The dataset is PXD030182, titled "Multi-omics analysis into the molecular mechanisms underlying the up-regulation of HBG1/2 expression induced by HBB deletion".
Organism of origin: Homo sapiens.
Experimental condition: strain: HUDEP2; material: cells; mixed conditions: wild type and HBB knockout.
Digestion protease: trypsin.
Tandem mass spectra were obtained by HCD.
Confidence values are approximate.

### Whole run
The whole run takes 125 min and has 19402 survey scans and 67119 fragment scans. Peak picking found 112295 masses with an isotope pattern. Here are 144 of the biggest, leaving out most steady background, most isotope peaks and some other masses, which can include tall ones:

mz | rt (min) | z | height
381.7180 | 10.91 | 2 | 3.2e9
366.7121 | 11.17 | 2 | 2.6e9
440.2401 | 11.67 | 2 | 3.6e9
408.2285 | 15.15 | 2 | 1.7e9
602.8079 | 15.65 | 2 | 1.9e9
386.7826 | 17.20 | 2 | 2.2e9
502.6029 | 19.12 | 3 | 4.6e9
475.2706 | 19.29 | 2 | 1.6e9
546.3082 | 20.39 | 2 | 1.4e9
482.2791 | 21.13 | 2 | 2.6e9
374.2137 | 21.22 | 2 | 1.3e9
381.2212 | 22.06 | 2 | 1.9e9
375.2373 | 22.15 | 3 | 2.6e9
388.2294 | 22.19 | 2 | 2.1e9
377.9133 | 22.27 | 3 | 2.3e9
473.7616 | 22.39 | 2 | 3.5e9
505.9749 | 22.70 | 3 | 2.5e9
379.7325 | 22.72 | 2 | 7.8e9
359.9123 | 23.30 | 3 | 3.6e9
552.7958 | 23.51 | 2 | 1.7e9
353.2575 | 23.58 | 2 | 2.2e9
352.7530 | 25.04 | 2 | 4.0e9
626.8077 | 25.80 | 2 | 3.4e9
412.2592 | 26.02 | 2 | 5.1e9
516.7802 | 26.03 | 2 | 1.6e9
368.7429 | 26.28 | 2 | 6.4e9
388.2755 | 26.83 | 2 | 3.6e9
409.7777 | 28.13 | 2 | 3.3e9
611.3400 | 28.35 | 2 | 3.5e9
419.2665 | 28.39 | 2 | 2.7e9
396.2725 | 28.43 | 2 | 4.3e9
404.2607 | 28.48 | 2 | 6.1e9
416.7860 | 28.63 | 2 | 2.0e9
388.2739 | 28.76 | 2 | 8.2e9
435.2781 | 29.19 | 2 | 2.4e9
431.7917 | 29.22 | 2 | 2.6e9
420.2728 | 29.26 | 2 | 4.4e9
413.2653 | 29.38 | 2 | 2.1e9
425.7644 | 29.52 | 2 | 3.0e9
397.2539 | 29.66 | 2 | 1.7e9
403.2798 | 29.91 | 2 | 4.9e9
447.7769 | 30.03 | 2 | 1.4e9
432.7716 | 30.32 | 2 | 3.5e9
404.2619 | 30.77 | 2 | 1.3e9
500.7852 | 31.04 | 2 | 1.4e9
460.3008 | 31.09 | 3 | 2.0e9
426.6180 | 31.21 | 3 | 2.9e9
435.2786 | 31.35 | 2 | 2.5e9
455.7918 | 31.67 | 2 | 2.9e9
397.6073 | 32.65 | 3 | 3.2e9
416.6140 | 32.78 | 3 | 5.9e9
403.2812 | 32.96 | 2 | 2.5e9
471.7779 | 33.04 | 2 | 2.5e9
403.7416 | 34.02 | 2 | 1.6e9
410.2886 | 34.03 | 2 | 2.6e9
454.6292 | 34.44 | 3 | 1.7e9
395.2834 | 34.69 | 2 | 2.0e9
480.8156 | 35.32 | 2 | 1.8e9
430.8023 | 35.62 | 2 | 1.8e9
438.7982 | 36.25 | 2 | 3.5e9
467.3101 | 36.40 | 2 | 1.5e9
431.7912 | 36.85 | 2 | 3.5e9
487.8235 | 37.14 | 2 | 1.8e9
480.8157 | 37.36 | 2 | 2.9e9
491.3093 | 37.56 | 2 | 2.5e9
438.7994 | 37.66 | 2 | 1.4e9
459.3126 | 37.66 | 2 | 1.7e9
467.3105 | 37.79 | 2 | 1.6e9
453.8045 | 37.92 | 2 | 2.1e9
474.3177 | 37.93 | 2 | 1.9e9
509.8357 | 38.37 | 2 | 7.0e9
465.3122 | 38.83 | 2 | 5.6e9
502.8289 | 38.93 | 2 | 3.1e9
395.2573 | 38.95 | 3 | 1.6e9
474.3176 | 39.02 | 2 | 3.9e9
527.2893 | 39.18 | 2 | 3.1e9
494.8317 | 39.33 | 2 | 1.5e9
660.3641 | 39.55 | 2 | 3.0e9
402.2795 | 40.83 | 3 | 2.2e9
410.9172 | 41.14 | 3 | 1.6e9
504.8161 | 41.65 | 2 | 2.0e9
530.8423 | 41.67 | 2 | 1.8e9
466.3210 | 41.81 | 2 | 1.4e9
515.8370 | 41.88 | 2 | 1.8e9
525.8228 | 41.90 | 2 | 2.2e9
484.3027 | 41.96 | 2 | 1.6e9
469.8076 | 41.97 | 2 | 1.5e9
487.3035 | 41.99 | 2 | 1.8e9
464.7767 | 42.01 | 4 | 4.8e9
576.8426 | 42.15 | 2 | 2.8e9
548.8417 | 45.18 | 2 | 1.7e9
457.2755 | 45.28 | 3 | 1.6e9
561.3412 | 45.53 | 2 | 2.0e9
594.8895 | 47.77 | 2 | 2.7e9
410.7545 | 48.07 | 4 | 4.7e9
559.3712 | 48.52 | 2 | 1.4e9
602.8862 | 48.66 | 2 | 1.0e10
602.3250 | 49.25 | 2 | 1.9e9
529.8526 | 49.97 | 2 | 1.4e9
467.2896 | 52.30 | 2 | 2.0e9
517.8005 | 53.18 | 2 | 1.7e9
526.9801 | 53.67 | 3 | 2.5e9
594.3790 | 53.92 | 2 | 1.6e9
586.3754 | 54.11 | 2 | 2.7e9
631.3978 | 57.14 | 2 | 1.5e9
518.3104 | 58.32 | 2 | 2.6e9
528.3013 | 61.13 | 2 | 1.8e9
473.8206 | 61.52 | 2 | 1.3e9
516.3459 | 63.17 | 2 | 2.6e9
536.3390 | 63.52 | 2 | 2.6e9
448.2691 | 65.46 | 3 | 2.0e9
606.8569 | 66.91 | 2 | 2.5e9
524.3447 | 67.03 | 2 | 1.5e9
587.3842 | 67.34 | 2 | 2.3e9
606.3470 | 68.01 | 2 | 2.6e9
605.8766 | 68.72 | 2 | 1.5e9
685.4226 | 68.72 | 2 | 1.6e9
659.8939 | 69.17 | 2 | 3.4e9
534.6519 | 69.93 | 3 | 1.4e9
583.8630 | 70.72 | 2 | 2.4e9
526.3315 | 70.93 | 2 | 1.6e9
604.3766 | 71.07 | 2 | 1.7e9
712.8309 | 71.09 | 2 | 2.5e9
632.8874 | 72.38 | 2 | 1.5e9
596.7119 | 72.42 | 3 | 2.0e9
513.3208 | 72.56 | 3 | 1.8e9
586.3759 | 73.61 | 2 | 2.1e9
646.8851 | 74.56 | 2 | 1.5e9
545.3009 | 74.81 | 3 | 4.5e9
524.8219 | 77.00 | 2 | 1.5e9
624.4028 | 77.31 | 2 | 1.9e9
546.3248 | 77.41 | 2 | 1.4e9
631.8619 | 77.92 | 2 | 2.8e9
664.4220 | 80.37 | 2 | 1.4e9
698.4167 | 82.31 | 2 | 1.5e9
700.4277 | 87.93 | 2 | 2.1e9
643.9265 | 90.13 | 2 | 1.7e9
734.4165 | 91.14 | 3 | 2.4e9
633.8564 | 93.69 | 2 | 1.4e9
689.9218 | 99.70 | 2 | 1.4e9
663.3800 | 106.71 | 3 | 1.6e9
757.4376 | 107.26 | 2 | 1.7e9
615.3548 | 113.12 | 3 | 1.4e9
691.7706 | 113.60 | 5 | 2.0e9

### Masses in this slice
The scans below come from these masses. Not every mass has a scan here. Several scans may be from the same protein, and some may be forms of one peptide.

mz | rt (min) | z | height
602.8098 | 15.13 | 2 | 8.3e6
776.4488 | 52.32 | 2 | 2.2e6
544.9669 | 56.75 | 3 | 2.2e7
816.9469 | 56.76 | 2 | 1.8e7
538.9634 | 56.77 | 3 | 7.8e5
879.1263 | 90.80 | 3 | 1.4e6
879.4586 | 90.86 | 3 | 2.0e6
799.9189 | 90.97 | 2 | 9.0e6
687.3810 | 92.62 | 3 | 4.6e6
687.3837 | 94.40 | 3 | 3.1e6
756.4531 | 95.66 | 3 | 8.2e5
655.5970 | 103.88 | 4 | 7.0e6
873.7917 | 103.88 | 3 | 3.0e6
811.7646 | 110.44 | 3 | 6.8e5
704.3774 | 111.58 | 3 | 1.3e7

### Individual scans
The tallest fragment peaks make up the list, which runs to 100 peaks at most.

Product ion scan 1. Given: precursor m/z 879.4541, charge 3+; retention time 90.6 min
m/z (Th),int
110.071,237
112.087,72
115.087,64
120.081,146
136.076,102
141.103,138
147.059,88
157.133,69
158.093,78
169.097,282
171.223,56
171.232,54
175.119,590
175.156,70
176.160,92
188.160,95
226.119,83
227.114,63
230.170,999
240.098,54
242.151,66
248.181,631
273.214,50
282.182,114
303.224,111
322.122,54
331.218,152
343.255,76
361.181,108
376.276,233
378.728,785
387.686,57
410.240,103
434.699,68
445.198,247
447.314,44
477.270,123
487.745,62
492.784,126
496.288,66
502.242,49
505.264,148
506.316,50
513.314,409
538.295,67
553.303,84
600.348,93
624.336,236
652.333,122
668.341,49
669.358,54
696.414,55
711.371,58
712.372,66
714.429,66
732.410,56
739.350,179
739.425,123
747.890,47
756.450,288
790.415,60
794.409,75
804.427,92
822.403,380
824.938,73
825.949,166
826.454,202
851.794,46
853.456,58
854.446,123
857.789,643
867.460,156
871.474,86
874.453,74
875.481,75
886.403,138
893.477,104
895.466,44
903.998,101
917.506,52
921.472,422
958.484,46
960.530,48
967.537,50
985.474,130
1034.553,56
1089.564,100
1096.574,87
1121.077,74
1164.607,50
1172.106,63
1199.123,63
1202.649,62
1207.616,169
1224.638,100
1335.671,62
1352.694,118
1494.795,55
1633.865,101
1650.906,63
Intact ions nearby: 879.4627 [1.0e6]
First choice: [+229.1629]-TC[+71.0371]FSM[+15.9949]VPALQQELDSRPQLR as its M+1 isotope (90%)
Matched peaks: y1 175.119 | y4 513.314 | y6 756.450 | y6^2 378.728 | y7 871.474 | y8^2 492.784 | y14 1650.906 | y14^2 825.949 | y15^2 875.481 | b1 331.218 | b2 505.264 | b3 652.333 | b5 886.403 | b6 985.474 | y1-17 158.093 | y4-17 496.288 | y6-17 739.425 | y7-18 853.456 | y7-17 854.446 | y8-17 967.537 | y9-17 1096.574 | y10-17 1224.638 | y11-17 1352.694 | y14-17 1633.865 | b5-64 822.403 | b6-64 921.472 | b8-64 1089.564 | b9-64 1202.649 | a1 303.224 | a2 477.270 | a3 624.336 | prec-64^3 857.789 | int. PAL 282.182 | int. PALQ 410.240 | int. PALQQ 538.295 | imm R-17 112.087 | imm F 120.081 | cleaved tag 230.170 | y14^2 iso1 826.454

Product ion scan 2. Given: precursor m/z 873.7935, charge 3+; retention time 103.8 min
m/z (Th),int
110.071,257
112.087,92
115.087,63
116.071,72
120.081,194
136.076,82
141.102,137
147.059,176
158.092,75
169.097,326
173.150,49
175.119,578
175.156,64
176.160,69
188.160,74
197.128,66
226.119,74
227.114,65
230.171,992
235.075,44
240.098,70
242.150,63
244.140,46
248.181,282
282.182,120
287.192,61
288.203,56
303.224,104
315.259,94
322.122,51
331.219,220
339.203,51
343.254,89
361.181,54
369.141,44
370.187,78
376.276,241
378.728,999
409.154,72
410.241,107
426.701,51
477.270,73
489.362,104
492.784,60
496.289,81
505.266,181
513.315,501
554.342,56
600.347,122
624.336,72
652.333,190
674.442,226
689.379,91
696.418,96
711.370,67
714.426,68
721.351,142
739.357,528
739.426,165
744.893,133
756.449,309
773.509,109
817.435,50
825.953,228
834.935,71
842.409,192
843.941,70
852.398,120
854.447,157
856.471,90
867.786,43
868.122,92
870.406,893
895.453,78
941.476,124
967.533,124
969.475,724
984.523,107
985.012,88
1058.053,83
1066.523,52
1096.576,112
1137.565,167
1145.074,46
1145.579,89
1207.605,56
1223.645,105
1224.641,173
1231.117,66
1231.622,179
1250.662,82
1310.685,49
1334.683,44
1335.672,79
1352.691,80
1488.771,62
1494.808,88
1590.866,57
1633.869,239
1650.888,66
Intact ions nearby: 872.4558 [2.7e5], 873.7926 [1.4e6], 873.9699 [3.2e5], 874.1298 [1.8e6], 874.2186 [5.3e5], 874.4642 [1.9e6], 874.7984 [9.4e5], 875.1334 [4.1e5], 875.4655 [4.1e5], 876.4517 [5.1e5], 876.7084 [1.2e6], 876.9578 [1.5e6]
First choice: [+229.1629]-TC[+71.0371]FSMVPALQQELDSRPQLR (90%)
Matched peaks: y1 175.119 | y2 288.203 | y4 513.315 | y6 756.449 | y6^2 378.728 | y8^2 492.784 | y14 1650.888 | y14^2 825.953 | y17^2 984.523 | y18^2 1058.053 | y19^2 1145.074 | b1 331.219 | b2 505.266 | b3 652.333 | b5 870.406 | b6 969.475 | b7 1066.523 | b8 1137.565 | y1-17 158.092 | y4-17 496.289 | y6-17 739.426 | y7-17 854.447 | y8-17 967.533 | y9-17 1096.576 | y10-18 1223.645 | y10-17 1224.641 | y11-17 1352.691 | y14-17 1633.869 | y14-17^2 817.435 | b4-18 721.351 | b5-18 852.398 | a1 303.224 | a2 477.270 | a3 624.336 | a5 842.409 | a6 941.476 | prec-18^3 867.786 | prec-17^3 868.122 | int. PA-28 141.102 | int. PA 169.097 | int. VP 197.128 | int. PQ 226.119 | int. LQ 242.150 | int. SR 244.140 | int. PAL 282.182 | int. C[+71.0371]F 322.122 | int. PQL 339.203 | int. C[+71.0371]FS 409.154 | int. PALQ 410.241 | imm R-17 112.087 | imm F 120.081 | cleaved tag 230.171 | y19^2 iso1 1145.579

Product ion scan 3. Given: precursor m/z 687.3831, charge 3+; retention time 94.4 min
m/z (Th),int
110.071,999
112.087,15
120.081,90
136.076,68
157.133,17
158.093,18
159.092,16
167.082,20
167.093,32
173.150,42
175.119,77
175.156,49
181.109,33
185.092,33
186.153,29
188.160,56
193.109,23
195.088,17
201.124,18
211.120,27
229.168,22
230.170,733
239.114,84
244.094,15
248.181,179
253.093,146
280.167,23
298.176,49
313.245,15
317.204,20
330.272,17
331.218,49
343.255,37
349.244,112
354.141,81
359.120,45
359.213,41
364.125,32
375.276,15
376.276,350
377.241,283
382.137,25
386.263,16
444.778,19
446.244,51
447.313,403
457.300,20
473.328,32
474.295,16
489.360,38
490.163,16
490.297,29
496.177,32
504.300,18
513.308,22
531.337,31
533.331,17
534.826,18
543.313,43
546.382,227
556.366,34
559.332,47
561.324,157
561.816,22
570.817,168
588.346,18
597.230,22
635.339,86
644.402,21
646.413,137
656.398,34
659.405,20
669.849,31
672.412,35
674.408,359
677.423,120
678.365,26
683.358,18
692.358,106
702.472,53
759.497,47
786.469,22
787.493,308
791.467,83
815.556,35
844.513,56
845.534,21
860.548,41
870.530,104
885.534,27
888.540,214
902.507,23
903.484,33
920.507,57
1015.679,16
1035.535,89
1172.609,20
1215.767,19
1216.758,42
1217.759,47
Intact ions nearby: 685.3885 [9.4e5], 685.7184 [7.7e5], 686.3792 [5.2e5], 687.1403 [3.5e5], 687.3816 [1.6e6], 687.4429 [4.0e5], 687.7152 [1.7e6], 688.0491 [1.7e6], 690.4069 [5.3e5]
First choice: [TMT6plex]-FPSLLTHN[Deamidated]ENMVAK[TMT6plex] (99%)
Matched peaks: y1 376.276 | y2 447.313 | y3 546.382 | y4 677.423 | y5 791.467 | y6 920.507 | y7 1035.535 | b1 377.241 | b2 474.295 | b3 561.324 | b4 674.408 | b5 787.493 | b6 888.540 | b7^2 513.308 | b8^2 570.817 | b9^2 635.339 | b10^2 692.358 | y6-18 902.507 | y6-17 903.484 | b3-18 543.313 | b4-18 656.398 | b6-18 870.530 | b7-18^2 504.300 | b8-18^2 561.816 | b10-18^2 683.358 | a1 349.244 | a3 533.331 | a4 646.413 | a5 759.497 | a6 860.548 | int. PS-18 167.082 | int. PS 185.092 | int. SL 201.124 | int. TH-28 211.120 | int. TH 239.114 | int. EN 244.094 | int. HN[Deamidated] 253.093 | int. PSL-18 280.167 | int. PSL 298.176 | int. THN[Deamidated] 354.141 | int. N[Deamidated]EN 359.120 | int. HN[Deamidated]E-18 364.125 | int. HN[Deamidated]E 382.137 | int. N[Deamidated]ENM 490.163 | int. HN[Deamidated]EN 496.177 | imm H 110.071 | imm F 120.081 | cleaved tag 230.170

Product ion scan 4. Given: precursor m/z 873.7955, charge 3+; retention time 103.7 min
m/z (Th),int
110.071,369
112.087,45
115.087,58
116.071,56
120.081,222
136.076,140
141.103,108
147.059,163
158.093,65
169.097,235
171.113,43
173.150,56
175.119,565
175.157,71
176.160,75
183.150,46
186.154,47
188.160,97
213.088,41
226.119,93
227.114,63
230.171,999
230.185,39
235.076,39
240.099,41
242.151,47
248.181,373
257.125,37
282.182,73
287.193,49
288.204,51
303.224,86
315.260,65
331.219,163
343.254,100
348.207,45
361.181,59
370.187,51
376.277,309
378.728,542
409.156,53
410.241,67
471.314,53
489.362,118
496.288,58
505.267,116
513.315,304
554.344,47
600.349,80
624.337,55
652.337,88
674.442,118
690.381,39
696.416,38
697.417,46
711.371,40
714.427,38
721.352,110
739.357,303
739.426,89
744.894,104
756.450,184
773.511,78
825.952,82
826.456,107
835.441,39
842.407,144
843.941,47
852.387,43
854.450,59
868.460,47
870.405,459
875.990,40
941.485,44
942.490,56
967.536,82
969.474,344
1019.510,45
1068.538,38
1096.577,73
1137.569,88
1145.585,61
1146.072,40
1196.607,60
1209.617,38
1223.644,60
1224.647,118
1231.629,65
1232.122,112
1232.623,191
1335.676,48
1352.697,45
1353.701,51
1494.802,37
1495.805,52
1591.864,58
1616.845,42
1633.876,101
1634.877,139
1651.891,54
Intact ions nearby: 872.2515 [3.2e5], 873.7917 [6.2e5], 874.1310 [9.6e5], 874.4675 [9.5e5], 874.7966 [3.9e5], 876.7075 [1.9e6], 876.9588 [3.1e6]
Same precursor as scan 2 and at about the same time. The peaks in common include that scan's b6, b8, y1, y2, y4, y6, y6^2 and y14^2.
First choice: [+229.1629]-TC[+71.0371]FSMVPALQQELDSRPQLR (90%)
Matched peaks: y1 175.119 | y2 288.204 | y4 513.315 | y6 756.450 | y6^2 378.728 | y14^2 825.952 | b1 331.219 | b2 505.267 | b3 652.337 | b5 870.405 | b6 969.474 | b8 1137.569 | y1-17 158.093 | y4-17 496.288 | y6-17 739.426 | y7-17 854.450 | y8-17 967.536 | y9-17 1096.577 | y10-18 1223.644 | y10-17 1224.647 | y11-17 1352.697 | y14-17 1633.876 | b4-18 721.352 | a1 303.224 | a3 624.337 | a5 842.407 | a6 941.485 | int. PA-28 141.103 | int. PA 169.097 | int. PQ 226.119 | int. LQ 242.151 | int. QQ 257.125 | int. PAL 282.182 | int. C[+71.0371]FS 409.156 | int. PALQ 410.241 | imm R-17 112.087 | imm F 120.081 | cleaved tag 230.171 | y14^2 iso1 826.456 | y11-17 iso1 1353.701 | y14-17 iso1 1634.877

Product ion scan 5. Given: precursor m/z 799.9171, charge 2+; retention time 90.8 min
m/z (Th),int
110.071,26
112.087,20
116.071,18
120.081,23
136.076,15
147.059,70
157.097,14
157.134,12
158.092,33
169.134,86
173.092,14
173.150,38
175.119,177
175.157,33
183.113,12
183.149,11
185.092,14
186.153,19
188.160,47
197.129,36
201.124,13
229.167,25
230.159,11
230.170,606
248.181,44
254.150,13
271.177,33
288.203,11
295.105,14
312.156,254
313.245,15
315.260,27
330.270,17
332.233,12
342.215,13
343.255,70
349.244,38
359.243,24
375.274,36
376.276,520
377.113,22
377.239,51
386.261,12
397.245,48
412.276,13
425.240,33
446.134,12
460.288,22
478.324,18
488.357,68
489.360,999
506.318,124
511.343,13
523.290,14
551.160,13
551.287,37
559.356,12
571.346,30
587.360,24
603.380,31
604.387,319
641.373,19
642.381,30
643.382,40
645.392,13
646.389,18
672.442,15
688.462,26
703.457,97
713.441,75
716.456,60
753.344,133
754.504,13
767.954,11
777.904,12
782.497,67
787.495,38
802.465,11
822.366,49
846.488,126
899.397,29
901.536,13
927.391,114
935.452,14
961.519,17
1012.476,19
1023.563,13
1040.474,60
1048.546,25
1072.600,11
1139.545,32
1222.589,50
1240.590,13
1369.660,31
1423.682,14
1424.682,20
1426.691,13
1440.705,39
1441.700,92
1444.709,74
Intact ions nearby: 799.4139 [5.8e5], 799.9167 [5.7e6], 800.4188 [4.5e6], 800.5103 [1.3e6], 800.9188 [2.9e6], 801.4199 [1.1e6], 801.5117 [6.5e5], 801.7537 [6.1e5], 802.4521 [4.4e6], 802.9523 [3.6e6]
First choice: [+229.1629]-FC[+71.0371]SDC[+71.0371]IVTALR (90%)
Matched peaks: y1 175.119 | y2 288.203 | y3 359.243 | y4 460.288 | y5 559.356 | y6 672.442 | y7 846.488 | y8 961.519 | y9 1048.546 | y10 1222.589 | b1 377.239 | b2 551.287 | b4 753.344 | b5 927.391 | b6 1040.474 | b7 1139.545 | b8 1240.590 | y1-17 158.092 | y2-17 271.177 | y3-17 342.215 | a1 349.244 | a2 523.290 | a5 899.397 | a6 1012.476 | imm R-17 112.087 | imm F 120.081 | cleaved tag 230.170

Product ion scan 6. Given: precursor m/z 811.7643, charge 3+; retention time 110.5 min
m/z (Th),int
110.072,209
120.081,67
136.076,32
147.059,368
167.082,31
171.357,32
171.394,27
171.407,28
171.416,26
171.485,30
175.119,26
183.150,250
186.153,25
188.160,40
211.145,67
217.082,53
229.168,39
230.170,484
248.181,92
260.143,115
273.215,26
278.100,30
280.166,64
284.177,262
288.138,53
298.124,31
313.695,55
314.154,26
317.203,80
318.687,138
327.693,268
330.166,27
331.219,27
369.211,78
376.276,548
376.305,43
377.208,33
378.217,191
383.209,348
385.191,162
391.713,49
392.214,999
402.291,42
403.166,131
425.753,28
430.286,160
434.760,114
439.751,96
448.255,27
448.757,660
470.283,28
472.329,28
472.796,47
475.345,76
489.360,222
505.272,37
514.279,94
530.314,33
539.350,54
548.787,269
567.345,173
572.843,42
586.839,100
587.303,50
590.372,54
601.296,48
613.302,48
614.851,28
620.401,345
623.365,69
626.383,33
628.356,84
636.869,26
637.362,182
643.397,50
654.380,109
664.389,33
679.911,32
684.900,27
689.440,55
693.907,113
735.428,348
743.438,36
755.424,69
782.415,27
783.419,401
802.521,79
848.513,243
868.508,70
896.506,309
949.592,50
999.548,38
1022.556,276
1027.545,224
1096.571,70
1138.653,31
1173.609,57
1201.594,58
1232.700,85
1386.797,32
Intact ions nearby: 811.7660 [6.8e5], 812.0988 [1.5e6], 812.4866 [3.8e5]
First choice: [+229.1629]-SLHSELMC[+71.0371]PIC[+71.0371]LDMLK[+229.1629] (90%)
Matched peaks: y1 376.276 | y2 489.360 | y3 620.401 | y4 735.428 | y5 848.513 | y6 1022.556 | y8 1232.700 | b1 317.203 | b2 430.286 | b3 567.345 | b3^2 284.177 | b4 654.380 | b4^2 327.693 | b5 783.419 | b5^2 392.214 | b6 896.506 | b6^2 448.757 | b7 1027.545 | b7^2 514.279 | b8 1201.594 | b8^2 601.296 | y2-17 472.329 | b4-18^2 318.687 | b5-18^2 383.209 | b6-18^2 439.751 | b7-18^2 505.272 | a2 402.291 | a3 539.350 | a4 626.383 | a5 755.424 | a6 868.508 | a7 999.548 | int. PI-28 183.150 | int. PI 211.145 | int. SE 217.082 | int. IC[+71.0371]-28 260.143 | int. IC[+71.0371] 288.138 | int. SEL 330.166 | int. C[+71.0371]PI 385.191 | int. C[+71.0371]LD 403.166 | int. PIC[+71.0371]LD 613.302 | imm H 110.072 | cleaved tag 230.170

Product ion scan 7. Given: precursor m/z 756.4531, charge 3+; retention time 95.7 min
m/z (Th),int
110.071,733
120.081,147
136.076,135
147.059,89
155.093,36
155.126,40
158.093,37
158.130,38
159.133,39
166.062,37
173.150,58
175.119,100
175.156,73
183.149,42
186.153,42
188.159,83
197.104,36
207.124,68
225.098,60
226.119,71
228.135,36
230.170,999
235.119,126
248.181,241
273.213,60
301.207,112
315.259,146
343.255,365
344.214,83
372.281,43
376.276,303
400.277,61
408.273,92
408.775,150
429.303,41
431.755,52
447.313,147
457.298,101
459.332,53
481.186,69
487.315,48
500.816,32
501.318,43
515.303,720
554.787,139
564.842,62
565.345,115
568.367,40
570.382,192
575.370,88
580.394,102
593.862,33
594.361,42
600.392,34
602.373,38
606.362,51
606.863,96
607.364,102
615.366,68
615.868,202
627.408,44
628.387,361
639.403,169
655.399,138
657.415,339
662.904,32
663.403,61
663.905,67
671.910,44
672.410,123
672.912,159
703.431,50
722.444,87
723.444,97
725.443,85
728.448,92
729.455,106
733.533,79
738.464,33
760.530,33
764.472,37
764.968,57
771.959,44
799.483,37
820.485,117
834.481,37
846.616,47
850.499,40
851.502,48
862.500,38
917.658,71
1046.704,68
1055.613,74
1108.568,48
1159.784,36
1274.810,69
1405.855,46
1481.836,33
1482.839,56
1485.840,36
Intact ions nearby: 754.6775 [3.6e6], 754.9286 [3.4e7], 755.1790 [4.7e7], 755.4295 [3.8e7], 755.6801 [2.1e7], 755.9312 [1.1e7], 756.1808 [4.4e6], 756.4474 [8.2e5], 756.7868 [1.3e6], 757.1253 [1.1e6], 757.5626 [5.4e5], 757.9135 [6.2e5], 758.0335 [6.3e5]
First choice: [TMT6plex]-AVDIPHMDIEALK[TMT6plex]K[TMT6plex] (99%)
Matched peaks: y1 376.276 | y2 733.533 | y3 846.616 | y4 917.658 | y4^2 459.332 | y5 1046.704 | y6 1159.784 | y6^2 580.394 | y7 1274.810 | y8 1405.855 | y8^2 703.431 | y9^2 771.959 | y10^2 820.485 | b1 301.207 | b2 400.277 | b3 515.303 | b4 628.387 | b5 725.443 | b6 862.500 | b6^2 431.755 | b8 1108.568 | b8^2 554.787 | a1 273.213 | a2 372.281 | a4 600.392 | int. PHMD 481.186 | imm H 110.071 | cleaved tag 230.170

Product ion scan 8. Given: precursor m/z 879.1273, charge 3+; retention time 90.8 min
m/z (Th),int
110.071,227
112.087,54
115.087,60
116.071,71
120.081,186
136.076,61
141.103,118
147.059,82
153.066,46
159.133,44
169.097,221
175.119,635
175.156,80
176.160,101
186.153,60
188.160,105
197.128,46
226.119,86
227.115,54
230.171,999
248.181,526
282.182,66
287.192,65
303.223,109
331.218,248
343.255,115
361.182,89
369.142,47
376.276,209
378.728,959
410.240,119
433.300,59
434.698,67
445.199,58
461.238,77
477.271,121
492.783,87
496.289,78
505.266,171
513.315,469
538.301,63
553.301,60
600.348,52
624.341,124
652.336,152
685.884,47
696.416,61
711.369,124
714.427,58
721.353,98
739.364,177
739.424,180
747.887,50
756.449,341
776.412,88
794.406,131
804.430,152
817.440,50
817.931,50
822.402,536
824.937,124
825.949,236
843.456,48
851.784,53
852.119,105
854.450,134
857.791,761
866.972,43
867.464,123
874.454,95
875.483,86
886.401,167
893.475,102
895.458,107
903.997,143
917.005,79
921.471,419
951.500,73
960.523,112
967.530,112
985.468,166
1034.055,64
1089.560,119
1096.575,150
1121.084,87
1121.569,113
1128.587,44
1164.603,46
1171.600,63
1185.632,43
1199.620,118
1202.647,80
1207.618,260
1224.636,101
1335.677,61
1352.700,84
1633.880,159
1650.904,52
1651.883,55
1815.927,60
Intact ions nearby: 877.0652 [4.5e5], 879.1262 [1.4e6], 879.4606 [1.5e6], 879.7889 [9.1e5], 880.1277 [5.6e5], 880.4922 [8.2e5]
Against scan 4, this peptide measures about 16.00 Da heavier. The peaks in common include that scan's b1, b2, b3, y1, y4, y6, y6^2 and y14^2. Moved by the same mass: that scan's b5 to 886.401, b6 to 985.468.
First choice: [+229.1629]-TC[+71.0371]FSM[+15.9949]VPALQQELDSRPQLR (90%)
Matched peaks: y1 175.119 | y4 513.315 | y6 756.449 | y6^2 378.728 | y8^2 492.783 | y14 1650.904 | y14^2 825.949 | y15^2 875.483 | b1 331.218 | b2 505.266 | b3 652.336 | b4 739.364 | b5 886.401 | b6 985.468 | y4-17 496.289 | y6-17 739.424 | y7-17 854.450 | y8-17 967.530 | y9-17 1096.575 | y10-17 1224.636 | y11-17 1352.700 | y14-17 1633.880 | y14-17^2 817.440 | y15-17^2 866.972 | b4-18 721.353 | b5-64 822.402 | b6-64 921.471 | b8-64 1089.560 | b9-64 1202.647 | b14-64 1815.927 | a1 303.223 | a2 477.271 | a3 624.341 | a4 711.369 | prec-64^3 857.791 | int. PAL 282.182 | int. PALQ 410.240 | int. PALQQ 538.301 | imm R-17 112.087 | imm F 120.081 | cleaved tag 230.171

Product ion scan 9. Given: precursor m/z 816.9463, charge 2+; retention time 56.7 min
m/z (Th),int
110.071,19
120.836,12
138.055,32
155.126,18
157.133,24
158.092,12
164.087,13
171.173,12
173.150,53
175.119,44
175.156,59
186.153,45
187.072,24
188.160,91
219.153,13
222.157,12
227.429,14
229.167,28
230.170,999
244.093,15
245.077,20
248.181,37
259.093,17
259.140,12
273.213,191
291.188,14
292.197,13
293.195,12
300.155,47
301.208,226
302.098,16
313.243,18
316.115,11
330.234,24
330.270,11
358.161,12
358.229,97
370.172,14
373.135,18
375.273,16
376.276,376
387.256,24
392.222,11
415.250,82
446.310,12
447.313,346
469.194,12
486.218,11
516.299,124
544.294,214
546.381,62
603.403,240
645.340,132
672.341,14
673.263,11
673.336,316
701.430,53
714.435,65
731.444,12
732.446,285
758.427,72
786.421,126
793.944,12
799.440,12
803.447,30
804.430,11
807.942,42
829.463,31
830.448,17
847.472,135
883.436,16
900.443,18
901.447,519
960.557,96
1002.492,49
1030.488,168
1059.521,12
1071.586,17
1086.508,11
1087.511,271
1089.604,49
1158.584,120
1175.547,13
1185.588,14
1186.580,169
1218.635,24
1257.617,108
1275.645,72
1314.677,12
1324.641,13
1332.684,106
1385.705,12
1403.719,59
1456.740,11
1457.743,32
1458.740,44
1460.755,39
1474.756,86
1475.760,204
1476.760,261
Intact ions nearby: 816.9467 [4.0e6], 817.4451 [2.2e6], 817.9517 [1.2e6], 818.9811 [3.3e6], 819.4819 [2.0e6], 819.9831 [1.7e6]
First choice: [TMT6plex]-AGGEELDEGVAK[TMT6plex] (99%)
Matched peaks: y1 376.276 | y2 447.313 | y3 546.381 | y4 603.403 | y5 732.446 | y6 847.472 | y7 960.557 | y8 1089.604 | y9 1218.635 | y11 1332.684 | b1 301.208 | b2 358.229 | b3 415.250 | b4 544.294 | b5 673.336 | b6 786.421 | b7 901.447 | b8 1030.488 | b9 1087.511 | b10 1186.580 | b11 1257.617 | y5-18 714.435 | y6-18 829.463 | y6-17 830.448 | y8-18 1071.586 | y11-18 1314.677 | b7-18 883.436 | a1 273.213 | a2 330.234 | a3 387.256 | a4 516.299 | a5 645.340 | a6 758.427 | a8 1002.492 | a9 1059.521 | a10 1158.584 | prec-18^2 807.942 | int. GE 187.072 | int. GGE 244.093 | int. DE 245.077 | int. EE 259.093 | int. DEG 302.098 | int. GEE 316.115 | int. ELD 358.161 | int. GGEE 373.135 | cleaved tag 230.170

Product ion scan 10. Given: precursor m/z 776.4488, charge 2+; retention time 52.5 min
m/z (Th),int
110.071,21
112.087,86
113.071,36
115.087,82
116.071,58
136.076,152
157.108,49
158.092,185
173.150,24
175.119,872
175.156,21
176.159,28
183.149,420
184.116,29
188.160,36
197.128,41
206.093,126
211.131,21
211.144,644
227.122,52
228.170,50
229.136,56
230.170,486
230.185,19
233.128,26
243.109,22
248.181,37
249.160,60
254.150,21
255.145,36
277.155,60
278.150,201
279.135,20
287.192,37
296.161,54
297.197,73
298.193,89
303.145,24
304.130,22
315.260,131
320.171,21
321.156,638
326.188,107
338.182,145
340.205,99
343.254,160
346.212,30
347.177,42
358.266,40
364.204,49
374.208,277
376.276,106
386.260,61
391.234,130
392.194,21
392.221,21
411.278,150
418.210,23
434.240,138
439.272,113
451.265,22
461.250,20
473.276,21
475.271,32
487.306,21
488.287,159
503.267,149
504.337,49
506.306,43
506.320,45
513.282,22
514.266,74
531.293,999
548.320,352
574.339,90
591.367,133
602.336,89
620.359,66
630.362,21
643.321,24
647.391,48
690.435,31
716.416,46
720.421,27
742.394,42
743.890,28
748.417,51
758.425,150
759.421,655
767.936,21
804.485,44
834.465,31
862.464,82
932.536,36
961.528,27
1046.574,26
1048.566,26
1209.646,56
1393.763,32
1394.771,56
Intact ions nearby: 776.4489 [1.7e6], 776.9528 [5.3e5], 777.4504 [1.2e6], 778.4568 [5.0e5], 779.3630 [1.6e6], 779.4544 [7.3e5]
First choice: [TMT6plex]-IYNQNVSQK[TMT6plex] (90%)
Matched peaks: y1 376.276 | y2 504.337 | y3 591.367 | y4 690.435 | y5 804.485 | y6 932.536 | y7 1046.574 | y8 1209.646 | b1 343.254 | b2 506.320 | b3 620.359 | b4 748.417 | b5 862.464 | b6 961.528 | b7 1048.566 | y1-18 358.266 | y2-17 487.306 | y3-17 574.339 | a1 315.260 | a4 720.421 | a5 834.465 | prec-17^2 767.936 | imm Y 136.076 | cleaved tag 230.170

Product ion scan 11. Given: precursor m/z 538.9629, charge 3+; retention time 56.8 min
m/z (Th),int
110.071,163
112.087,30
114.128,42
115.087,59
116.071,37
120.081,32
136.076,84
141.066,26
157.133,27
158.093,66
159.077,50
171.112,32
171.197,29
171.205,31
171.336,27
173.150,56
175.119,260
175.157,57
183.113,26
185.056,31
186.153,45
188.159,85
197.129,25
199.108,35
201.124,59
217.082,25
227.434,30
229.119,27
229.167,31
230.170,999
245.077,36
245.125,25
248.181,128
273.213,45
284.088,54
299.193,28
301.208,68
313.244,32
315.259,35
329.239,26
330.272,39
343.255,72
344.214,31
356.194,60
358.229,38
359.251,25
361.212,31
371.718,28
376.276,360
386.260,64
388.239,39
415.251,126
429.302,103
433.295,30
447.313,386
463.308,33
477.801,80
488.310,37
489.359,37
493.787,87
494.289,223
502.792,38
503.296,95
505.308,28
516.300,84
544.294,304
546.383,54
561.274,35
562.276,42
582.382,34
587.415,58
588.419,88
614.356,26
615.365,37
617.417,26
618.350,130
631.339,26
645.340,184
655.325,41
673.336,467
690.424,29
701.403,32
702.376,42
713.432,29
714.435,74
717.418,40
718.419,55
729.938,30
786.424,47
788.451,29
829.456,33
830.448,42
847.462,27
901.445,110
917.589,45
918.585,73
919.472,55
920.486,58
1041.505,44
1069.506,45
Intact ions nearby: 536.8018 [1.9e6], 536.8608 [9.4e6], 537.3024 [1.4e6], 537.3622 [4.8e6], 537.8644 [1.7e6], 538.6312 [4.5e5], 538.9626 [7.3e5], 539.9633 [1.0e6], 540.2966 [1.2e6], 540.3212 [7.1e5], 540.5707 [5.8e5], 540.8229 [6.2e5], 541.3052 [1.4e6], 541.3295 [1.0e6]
Compared with scan 9, this peptide measures about 18.01 Da lighter. Shared peaks include scan 9's b3, b4, b5, b6, b7, y1, y2 and y3. Shifted by that mass: scan 9's b9 to 1069.506, y5 to 714.435, y6 to 829.456.
First choice: [TMT6plex]-AGGEELDE[Dehydrated]GVAK[TMT6plex] (80%); else [TMT6plex]-AGGEELD[Dehydrated]EGVAK[TMT6plex] (5%)
The fragments leave the site open.
Matched peaks (best match): y1 376.276 | y2 447.313 | y3 546.383 | y5 714.435 | y6 829.456 | b1 301.208 | b2 358.229 | b3 415.251 | b4 544.294 | b5 673.336 | b6 786.424 | b7 901.445 | b9 1069.506 | y1-17 359.251 | y2-18 429.302 | b5-18 655.325 | a1 273.213 | a4 516.300 | a5 645.340 | a9 1041.505 | int. DE[Dehydrated]G 284.088 | cleaved tag 230.170

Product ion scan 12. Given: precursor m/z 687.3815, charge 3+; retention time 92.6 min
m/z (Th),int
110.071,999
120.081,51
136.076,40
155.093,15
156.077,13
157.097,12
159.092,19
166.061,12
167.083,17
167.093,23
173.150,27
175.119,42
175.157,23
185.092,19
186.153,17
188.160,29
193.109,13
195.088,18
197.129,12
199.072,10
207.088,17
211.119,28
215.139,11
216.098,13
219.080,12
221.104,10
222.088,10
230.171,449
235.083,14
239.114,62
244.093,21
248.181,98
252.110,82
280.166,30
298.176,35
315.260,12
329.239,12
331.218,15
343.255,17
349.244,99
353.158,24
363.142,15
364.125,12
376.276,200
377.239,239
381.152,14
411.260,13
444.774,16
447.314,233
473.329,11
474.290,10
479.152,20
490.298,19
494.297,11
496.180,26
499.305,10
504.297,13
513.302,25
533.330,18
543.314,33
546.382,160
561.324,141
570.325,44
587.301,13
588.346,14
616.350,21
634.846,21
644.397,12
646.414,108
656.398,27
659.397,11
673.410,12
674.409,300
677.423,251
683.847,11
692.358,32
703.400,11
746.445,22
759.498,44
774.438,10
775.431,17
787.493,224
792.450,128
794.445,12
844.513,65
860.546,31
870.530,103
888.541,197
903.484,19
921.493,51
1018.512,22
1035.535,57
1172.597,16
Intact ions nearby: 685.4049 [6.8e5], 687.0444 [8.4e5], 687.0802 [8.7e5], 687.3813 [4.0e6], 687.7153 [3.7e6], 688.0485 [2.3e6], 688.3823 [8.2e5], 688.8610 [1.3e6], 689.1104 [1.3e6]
The same precursor as scan 3, but 2 min earlier. A modification may sit on another residue here, which would move the fragments between the two sites. Recurring here: scan 3's b6, b7^2, b10^2, y1, y2, y3, y4 and y7.
First choice: [TMT6plex]-FPSLLTHNEN[Deamidated]MVAK[TMT6plex] (99%)
Matched peaks: y1 376.276 | y2 447.314 | y3 546.382 | y4 677.423 | y5 792.450 | y6 921.493 | y7 1035.535 | y8 1172.597 | b1 377.239 | b2 474.290 | b3 561.324 | b4 674.409 | b5 787.493 | b6 888.541 | b7^2 513.302 | b8^2 570.325 | b9^2 634.846 | b10^2 692.358 | y6-18 903.484 | y7-17 1018.512 | b3-18 543.314 | b4-18 656.398 | b6-18 870.530 | b7-18^2 504.297 | b10-17^2 683.847 | a1 349.244 | a3 533.330 | a4 646.414 | a5 759.498 | a6 860.546 | int. PS-28 157.097 | int. PS-18 167.083 | int. PS 185.092 | int. LT-18 197.129 | int. TH-28 211.119 | int. LT 215.139 | int. NE-28 216.098 | int. TH-18 221.104 | int. TH 239.114 | int. NE 244.093 | int. HN 252.110 | int. PSL-18 280.166 | int. PSL 298.176 | int. THN 353.158 | int. HNE-18 363.142 | int. HNE 381.152 | int. PSLL 411.260 | int. HNEN[Deamidated] 496.180 | imm H 110.071 | imm F 120.081 | cleaved tag 230.171

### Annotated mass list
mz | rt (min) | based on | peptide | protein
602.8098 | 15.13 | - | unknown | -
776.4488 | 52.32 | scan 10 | [TMT6plex]-IYNQNVSQK[TMT6plex] | TMEM9
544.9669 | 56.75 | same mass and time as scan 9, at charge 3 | [TMT6plex]-AGGEELDEGVAK[TMT6plex] | LRRFIP1
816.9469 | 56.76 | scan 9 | [TMT6plex]-AGGEELDEGVAK[TMT6plex] | LRRFIP1
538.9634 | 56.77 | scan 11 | [TMT6plex]-AGGEELDE[Dehydrated]GVAK[TMT6plex] (site uncertain) | LRRFIP1
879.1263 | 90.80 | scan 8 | [+229.1629]-TC[+71.0371]FSM[+15.9949]VPALQQELDSRPQLR | ISOC2
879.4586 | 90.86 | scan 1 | [+229.1629]-TC[+71.0371]FSM[+15.9949]VPALQQELDSRPQLR as its M+1 isotope | ISOC2
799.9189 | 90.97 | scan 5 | [+229.1629]-FC[+71.0371]SDC[+71.0371]IVTALR | RING1
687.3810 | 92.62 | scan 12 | [TMT6plex]-FPSLLTHNEN[Deamidated]MVAK[TMT6plex] | RPL10A
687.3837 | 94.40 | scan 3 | [TMT6plex]-FPSLLTHN[Deamidated]ENMVAK[TMT6plex] | RPL10A
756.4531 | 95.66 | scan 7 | [TMT6plex]-AVDIPHMDIEALK[TMT6plex]K[TMT6plex] | RPL10A
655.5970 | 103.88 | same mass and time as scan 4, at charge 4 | [+229.1629]-TC[+71.0371]FSMVPALQQELDSRPQLR | ISOC2
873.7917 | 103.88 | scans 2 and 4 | [+229.1629]-TC[+71.0371]FSMVPALQQELDSRPQLR | ISOC2
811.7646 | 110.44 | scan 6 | [+229.1629]-SLHSELMC[+71.0371]PIC[+71.0371]LDMLK[+229.1629] | RING1 (or a close relative)
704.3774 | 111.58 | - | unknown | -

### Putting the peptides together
- Scans 3, 7 and 12: 2 peptides of Large ribosomal subunit protein uL1 (RPL10A, P62906). These scans cover residues 79-92 and 134-147 of its 217 residues.
- Scans 5 and 6: 2 peptides of E3 ubiquitin-protein ligase RING1 (RING1, Q06587). These scans cover residues 41-56 and 68-78 of its 406 residues. 1 of the peptides could also come from a close relative.